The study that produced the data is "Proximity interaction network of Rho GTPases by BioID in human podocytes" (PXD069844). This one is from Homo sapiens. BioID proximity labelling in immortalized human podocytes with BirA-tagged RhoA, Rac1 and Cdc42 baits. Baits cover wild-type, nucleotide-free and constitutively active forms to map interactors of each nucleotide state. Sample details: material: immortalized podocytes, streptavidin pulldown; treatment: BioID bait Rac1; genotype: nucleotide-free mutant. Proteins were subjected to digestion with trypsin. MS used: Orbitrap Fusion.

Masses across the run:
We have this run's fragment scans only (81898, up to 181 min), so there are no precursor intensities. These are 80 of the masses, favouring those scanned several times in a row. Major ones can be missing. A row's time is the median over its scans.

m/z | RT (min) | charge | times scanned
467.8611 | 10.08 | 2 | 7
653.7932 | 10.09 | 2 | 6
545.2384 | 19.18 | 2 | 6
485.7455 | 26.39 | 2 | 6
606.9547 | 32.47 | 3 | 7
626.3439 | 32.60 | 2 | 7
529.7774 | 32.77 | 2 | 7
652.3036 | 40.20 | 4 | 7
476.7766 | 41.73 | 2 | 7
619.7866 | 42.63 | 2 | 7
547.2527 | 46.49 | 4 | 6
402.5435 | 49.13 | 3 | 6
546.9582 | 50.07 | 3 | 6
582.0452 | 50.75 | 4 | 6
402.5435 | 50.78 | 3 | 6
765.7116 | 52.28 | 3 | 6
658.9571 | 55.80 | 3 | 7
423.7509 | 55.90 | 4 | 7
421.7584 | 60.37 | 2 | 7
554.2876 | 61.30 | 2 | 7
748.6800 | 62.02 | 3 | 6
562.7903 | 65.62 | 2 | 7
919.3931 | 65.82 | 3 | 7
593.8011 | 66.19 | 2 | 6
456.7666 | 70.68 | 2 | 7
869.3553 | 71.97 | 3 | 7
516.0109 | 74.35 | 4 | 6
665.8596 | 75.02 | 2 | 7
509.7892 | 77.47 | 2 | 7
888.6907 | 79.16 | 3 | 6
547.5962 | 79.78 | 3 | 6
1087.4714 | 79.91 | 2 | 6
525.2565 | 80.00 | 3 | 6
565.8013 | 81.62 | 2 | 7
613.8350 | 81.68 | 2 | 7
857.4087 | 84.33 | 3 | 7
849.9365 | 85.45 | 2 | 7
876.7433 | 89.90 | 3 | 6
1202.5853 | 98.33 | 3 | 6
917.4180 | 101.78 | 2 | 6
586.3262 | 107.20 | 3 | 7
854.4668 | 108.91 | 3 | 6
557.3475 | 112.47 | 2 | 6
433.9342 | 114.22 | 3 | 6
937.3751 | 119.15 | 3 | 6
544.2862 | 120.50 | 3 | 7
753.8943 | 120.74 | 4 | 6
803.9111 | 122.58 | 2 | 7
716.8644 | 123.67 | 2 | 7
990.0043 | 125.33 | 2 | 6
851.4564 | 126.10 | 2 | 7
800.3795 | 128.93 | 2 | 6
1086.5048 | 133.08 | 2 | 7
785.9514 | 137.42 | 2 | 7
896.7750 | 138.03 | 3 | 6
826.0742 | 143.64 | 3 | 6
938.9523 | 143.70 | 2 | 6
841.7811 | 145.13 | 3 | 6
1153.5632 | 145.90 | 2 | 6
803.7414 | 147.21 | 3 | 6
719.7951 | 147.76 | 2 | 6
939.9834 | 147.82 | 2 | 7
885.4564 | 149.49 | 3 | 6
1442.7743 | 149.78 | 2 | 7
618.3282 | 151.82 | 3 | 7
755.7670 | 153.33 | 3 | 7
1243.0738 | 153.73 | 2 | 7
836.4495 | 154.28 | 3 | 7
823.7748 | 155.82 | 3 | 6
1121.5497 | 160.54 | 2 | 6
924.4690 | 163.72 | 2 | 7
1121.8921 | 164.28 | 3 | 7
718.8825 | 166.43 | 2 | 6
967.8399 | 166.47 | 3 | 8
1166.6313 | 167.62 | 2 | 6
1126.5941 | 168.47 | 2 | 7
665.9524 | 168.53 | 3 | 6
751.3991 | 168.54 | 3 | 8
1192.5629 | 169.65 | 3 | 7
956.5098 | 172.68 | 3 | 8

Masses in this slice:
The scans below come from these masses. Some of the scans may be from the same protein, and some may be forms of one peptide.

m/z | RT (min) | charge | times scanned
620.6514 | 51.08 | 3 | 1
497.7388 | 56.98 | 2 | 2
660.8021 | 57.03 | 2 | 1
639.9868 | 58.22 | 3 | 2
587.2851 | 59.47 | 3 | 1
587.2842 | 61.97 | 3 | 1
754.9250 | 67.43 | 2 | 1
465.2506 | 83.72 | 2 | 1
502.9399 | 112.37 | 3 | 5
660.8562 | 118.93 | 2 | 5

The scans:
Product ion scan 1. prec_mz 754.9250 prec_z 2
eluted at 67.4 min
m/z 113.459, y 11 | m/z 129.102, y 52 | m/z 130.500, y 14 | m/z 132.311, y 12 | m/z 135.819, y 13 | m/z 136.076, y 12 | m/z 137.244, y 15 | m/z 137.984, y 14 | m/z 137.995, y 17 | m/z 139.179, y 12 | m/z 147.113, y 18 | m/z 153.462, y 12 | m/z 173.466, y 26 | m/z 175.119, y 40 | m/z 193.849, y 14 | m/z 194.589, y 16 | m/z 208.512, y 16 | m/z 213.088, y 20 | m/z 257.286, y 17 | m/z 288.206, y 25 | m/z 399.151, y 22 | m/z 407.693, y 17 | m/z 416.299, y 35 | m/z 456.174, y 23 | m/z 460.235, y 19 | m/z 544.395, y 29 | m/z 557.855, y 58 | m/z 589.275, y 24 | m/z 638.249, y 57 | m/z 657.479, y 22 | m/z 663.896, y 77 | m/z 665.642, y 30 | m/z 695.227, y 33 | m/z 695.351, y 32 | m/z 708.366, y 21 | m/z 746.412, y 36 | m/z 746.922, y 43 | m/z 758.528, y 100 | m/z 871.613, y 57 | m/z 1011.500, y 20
Annotation: y1 175.119, int. PD 213.088, y2 288.206, y3 416.299, int. PDNE 456.174, y4 544.395, y9++ 557.855, b6 638.249, y5 657.479, y11++ 663.896, precursor-NH3++ 746.412, y6 758.528, y7 871.613
Best candidate: (pyro)-QAPDNEITIKKLR (confident)
From: Cell growth-regulating nucleolar protein (LYAR, Q9NX58)

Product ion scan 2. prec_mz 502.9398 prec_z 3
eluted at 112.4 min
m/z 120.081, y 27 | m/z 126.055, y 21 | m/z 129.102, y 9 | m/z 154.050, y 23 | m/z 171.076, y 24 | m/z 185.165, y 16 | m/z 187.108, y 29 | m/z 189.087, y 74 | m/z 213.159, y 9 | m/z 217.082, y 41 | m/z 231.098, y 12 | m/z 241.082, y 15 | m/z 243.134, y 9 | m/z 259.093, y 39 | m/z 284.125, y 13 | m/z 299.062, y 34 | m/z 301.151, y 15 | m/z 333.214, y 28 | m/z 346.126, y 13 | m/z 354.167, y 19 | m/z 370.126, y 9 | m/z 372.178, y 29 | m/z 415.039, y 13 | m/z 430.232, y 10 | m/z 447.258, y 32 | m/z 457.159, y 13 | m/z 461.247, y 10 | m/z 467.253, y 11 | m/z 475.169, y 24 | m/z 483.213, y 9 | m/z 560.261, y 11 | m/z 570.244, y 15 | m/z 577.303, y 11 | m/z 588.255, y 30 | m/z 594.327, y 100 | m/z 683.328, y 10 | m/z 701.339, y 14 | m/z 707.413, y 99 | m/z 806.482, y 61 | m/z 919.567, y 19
Annotation: imm. F 120.081, y1-H2O 129.102, int. LV-CO 185.165, a2 189.087, int. LV 213.159, b2 217.082, int. EE-CO 231.098, int. EE-H2O 241.082, int. EL 243.134, int. EE 259.093, int. NK(cm) 301.151, y2 333.214, b3 346.126, int. EEL-H2O 354.167, int. EEL 372.178, y3-NH3 430.232, y3 447.258, b4-H2O 457.159, b4 475.169, a5 560.261, b5-H2O 570.244, y4-NH3 577.303, b5 588.255, y4 594.327, b6-H2O 683.328, b6 701.339, y5 707.413, y6 806.482, y7 919.567
Best candidate: SEEELLVIFNK(cm)K (likely); else SEEELLVIFNKK(cm) (unlikely)
From: Cell growth-regulating nucleolar protein (LYAR, Q9NX58), if the peptide is right

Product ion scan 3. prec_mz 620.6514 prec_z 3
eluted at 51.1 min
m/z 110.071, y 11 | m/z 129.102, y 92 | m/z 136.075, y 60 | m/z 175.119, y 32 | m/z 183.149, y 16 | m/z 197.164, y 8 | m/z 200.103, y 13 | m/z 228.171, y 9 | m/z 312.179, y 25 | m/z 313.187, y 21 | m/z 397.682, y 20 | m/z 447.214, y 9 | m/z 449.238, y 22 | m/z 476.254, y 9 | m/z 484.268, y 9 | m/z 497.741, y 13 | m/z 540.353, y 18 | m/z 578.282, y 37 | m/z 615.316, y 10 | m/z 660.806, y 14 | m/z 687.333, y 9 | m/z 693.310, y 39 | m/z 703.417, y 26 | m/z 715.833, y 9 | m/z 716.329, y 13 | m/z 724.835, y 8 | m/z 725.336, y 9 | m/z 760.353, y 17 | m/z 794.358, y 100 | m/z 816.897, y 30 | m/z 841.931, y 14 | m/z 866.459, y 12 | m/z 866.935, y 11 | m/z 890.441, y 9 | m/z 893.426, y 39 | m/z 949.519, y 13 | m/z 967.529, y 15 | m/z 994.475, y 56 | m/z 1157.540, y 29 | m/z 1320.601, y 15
Annotation: imm. H 110.071, imm. Y 136.075, y1 175.119, int. AQ 200.103, b2 228.171, y2 312.179, int. LAQ 313.187, y6++ 397.682, y7++ 447.214, y3 449.238, int. LAQY 476.254, b8++ 484.268, y8++ 497.741, b5 540.353, y4 578.282, y10++ 660.806, y5 693.310, b6 703.417, y11-H2O++ 715.833, y11-H2O++ iso1 716.329, y11++ 724.835, y11++ iso1 725.336, y12++ 760.353, y6 794.358, y13++ 816.897, y7 893.426, b8-H2O 949.519, b8 967.529, y8 994.475, y9 1157.540, y10 1320.601
Best candidate: KVLAQYYTVTDEHHR (confident)
From: Cell growth-regulating nucleolar protein (LYAR, Q9NX58)

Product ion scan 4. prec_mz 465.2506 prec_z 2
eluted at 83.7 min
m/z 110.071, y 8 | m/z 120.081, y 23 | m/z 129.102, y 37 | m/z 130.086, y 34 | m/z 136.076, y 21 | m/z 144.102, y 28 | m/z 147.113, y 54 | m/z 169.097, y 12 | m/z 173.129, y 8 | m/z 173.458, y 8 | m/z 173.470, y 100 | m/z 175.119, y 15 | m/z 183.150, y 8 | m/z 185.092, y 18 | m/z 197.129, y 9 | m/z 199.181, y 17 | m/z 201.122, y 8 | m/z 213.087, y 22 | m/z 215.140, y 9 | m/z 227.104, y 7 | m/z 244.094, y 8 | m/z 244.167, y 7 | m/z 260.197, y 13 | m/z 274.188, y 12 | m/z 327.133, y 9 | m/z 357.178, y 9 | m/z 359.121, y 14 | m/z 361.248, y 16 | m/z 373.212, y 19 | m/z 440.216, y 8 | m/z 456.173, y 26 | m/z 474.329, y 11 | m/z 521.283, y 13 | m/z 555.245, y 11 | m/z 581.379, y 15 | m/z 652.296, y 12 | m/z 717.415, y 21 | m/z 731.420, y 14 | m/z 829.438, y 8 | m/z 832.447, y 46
Annotation: y1-H2O 129.102, y1-NH3 130.086, y1 147.113, a2 185.092, b2 213.087, y2 260.197, b3 327.133, int. NEI 357.178, int. DNE 359.121, y3 361.248, b4 456.173, y4 474.329, b6-H2O 652.296, y6 717.415, y7 832.447
Best candidate: PDNEITIK (confident)
From: Cell growth-regulating nucleolar protein (LYAR, Q9NX58)

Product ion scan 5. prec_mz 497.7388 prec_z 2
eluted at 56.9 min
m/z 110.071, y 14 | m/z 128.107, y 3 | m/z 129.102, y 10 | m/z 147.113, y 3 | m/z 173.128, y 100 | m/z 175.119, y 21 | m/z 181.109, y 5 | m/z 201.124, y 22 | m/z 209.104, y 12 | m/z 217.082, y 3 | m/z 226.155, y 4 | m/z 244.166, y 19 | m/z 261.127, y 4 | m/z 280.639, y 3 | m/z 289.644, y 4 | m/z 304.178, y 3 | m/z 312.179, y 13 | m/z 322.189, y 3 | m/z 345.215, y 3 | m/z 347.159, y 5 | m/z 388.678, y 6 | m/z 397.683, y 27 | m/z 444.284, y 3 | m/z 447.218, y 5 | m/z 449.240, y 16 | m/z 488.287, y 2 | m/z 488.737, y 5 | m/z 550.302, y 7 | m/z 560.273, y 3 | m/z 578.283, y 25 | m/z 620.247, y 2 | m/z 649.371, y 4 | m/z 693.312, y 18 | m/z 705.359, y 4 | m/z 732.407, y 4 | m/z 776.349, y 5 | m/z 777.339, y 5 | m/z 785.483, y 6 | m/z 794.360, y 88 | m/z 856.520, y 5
Relative to scan 3, this peptide measures about 865.47 Da lighter. Shared peaks include scan 3's y1, y2, y3, y4, y5, y6, y6++ and y7++.
Annotation: imm. H 110.071, a2 173.128, y1 175.119, b2 201.124, int. TD 217.082, y4-H2O++ 280.639, y4++ 289.644, y2 312.179, y5++ 347.159, y6-H2O++ 388.678, y6++ 397.683, y7++ 447.218, y3 449.240, precursor-H2O++ 488.737, y4-H2O 560.273, y4 578.283, y5 693.312, y6-H2O 776.349, y6-NH3 777.339, y6 794.360
Best candidate: TVTDEHHR (confident)
From: Cell growth-regulating nucleolar protein (LYAR, Q9NX58)

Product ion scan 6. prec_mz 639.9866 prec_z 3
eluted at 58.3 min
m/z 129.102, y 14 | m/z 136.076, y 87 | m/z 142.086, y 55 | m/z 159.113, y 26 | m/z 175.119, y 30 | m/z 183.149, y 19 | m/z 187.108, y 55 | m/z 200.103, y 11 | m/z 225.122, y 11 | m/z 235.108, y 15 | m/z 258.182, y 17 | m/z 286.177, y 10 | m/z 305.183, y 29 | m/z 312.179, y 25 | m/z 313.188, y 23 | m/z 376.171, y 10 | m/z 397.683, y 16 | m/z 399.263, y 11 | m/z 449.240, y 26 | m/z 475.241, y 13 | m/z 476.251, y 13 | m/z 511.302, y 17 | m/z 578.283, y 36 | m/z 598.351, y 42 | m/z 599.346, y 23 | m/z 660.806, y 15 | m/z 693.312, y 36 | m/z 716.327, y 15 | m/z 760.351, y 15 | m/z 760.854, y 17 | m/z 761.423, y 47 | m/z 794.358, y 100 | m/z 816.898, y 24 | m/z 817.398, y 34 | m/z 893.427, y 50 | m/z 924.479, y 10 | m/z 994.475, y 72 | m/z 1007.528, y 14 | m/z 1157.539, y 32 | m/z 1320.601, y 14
Relative to scan 3, this peptide measures about 58.01 Da heavier. The peaks in common include scan 3's y6++, y7, y8, y9, y10, y10++, y12++ and y13++. Shifted by that mass: that scan's b2 to 286.177, b5 to 598.351, b6 to 761.423.
Annotation: imm. Y 136.076, a1 159.113, y1 175.119, int. AQ 200.103, y3++ 225.122, a2 258.182, b2 286.177, y2 312.179, int. LAQ 313.188, y6++ 397.683, b3 399.263, y3 449.240, int. LAQY 476.251, y4 578.283, b5 598.351, y10++ 660.806, y5 693.312, y11-NH3++ 716.327, y12++ 760.351, y12++ iso1 760.854, b6 761.423, y6 794.358, y13++ 816.898, y13++ iso1 817.398, y7 893.427, b7 924.479, y8 994.475, b8-H2O 1007.528, y9 1157.539, y10 1320.601
Best candidate: K(cm)VLAQYYTVTDEHHR (likely)
From: Cell growth-regulating nucleolar protein (LYAR, Q9NX58), if the peptide is right

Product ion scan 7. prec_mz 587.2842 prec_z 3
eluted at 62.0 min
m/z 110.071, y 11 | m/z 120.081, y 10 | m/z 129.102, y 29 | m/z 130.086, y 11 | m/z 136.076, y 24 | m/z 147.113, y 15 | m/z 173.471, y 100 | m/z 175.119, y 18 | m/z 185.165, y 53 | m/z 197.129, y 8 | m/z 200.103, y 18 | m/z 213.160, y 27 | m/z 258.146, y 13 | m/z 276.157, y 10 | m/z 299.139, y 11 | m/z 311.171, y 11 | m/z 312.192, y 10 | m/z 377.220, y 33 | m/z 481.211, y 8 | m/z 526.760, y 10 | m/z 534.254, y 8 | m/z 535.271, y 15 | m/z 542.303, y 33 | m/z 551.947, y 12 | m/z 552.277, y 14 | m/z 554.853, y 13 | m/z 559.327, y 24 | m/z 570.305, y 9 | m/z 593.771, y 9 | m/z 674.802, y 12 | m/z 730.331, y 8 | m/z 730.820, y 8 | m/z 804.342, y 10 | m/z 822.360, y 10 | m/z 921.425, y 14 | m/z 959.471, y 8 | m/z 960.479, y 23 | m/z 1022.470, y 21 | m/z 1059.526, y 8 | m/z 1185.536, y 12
Annotation: imm. H 110.071, imm. Y 136.076, y1 175.119, a2 185.165, b2 213.160, y10++ 674.802, y11-NH3++ 730.331, y6-H2O 804.342, y6 822.360, y7 921.425, y8 1022.470, y9 1185.536
Best candidate: VLAQYYTVT(fo)DEHHR (likely)
From: Cell growth-regulating nucleolar protein (LYAR, Q9NX58), if the peptide is right

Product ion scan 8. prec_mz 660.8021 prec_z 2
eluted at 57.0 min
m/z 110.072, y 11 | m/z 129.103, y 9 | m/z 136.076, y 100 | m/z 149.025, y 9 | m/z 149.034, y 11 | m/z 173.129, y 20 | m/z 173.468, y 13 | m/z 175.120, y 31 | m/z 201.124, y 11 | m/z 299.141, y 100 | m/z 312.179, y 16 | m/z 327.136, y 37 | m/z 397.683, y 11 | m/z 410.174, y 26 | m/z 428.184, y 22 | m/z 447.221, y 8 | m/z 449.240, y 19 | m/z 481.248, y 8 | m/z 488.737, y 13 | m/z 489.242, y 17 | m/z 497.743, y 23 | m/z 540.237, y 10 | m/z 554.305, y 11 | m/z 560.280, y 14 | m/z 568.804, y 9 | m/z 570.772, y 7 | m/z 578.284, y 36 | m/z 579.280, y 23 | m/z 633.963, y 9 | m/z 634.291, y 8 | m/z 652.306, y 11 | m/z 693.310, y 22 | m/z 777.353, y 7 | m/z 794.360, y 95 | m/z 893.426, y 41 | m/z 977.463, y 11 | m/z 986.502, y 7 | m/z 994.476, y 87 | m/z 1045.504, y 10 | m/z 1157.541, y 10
Against scan 5, this peptide measures about 326.13 Da heavier. Recurring here: that scan's y1, y2, y3, y4, y5, y6, y6++ and y7++.
Annotation: imm. H 110.072, imm. Y 136.076, int. TV-CO 173.129, y1 175.120, int. TV 201.124, a2 299.141, y2 312.179, b2 327.136, y6++ 397.683, b3-H2O 410.174, b3 428.184, y7++ 447.221, y3 449.240, y8-H2O++ 488.737, y8++ 497.743, y4 578.284, y9++ 579.280, y5 693.310, y6 794.360, y7 893.426, y8 994.476, y9 1157.541
Best candidate: YYTVTDEHHR (confident)
From: Cell growth-regulating nucleolar protein (LYAR, Q9NX58)

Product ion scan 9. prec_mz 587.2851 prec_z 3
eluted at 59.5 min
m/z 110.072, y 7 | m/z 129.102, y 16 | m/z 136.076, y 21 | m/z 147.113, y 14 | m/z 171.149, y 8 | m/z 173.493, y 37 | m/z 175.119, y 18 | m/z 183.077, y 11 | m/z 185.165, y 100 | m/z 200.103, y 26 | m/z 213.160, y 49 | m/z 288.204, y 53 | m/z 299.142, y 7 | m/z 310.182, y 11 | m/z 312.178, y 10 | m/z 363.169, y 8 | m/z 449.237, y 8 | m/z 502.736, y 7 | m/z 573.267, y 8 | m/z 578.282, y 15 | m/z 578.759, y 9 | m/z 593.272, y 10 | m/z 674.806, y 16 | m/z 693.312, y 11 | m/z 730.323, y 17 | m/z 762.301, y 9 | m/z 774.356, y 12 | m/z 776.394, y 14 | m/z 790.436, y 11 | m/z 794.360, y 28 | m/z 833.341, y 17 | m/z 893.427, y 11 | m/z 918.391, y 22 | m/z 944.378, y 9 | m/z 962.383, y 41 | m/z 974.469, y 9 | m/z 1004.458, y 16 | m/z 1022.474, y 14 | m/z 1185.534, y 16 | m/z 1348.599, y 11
Compared with scan 3, this peptide measures about 100.10 Da lighter. Shared peaks include scan 3's y1, y2, y3, y4, y5, y6 and y7.
Annotation: imm. H 110.072, imm. Y 136.076, y1 175.119, a2 185.165, int. AQ 200.103, b2 213.160, y2 312.178, int. AQY 363.169, y3 449.237, y8-H2O++ 502.736, y4 578.282, y9++ 593.272, y10++ 674.806, y5 693.312, y11-NH3++ 730.323, y12++ 774.356, y6 794.360, y7 893.427, y8-H2O 1004.458, y8 1022.474, y9 1185.534, y10 1348.599
Best candidate: VLAQYYT(fo)VTDEHHR (probable)
From: Cell growth-regulating nucleolar protein (LYAR, Q9NX58)

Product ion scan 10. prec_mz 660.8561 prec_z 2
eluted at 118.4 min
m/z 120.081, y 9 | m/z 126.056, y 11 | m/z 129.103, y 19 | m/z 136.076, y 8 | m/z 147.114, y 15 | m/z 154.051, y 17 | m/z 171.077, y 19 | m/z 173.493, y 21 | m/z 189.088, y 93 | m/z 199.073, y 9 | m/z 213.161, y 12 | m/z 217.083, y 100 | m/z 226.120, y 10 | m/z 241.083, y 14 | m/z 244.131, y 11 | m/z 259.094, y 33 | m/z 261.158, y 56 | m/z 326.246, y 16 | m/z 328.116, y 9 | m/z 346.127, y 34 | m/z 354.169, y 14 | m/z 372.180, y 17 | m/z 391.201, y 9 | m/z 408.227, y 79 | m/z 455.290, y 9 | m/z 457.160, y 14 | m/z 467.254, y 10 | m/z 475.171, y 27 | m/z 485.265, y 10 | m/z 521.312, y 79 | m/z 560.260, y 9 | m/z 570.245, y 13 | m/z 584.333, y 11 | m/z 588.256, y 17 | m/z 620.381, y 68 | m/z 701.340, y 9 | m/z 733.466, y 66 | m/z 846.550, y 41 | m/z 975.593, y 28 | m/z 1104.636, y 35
Annotation: imm. F 120.081, y1-H2O 129.103, y1 147.114, a2 189.088, b2-H2O 199.073, int. LV 213.161, b2 217.083, int. EE-H2O 241.083, y2-NH3 244.131, int. EE 259.094, y2 261.158, int. LLV 326.246, b3-H2O 328.116, b3 346.127, int. EEL-H2O 354.169, int. EEL 372.180, y3-NH3 391.201, y3 408.227, int. ELLV 455.290, b4-H2O 457.160, b4 475.171, int. EELL 485.265, y4 521.312, a5 560.260, b5-H2O 570.245, b5 588.256, y5 620.381, b6 701.340, y6 733.466, y7 846.550, y8 975.593, y9 1104.636
Best candidate: SEEELLVIFNK (confident)
From: Cell growth-regulating nucleolar protein (LYAR, Q9NX58)

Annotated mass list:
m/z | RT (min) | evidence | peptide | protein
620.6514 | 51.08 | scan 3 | KVLAQYYTVTDEHHR | LYAR
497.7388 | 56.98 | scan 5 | TVTDEHHR | LYAR
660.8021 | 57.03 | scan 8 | YYTVTDEHHR | LYAR
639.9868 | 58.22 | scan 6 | K(cm)VLAQYYTVTDEHHR (uncertain) | LYAR, if the peptide is right
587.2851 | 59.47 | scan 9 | VLAQYYT(fo)VTDEHHR | LYAR
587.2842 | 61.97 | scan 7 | VLAQYYTVT(fo)DEHHR (uncertain) | LYAR, if the peptide is right
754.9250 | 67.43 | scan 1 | (pyro)-QAPDNEITIKKLR | LYAR
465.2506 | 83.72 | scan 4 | PDNEITIK | LYAR
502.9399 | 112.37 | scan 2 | SEEELLVIFNK(cm)K (uncertain) | LYAR, if the peptide is right
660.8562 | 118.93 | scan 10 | SEEELLVIFNK | LYAR

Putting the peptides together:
- Scans 1, 3, 4, 5, 8, 9 and 10: 7 peptides of Cell growth-regulating nucleolar protein (LYAR, Q9NX58). These scans cover residues 321-333 and 335-360 of its 379 residues. Scans 2, 6 and 7 may belong here too.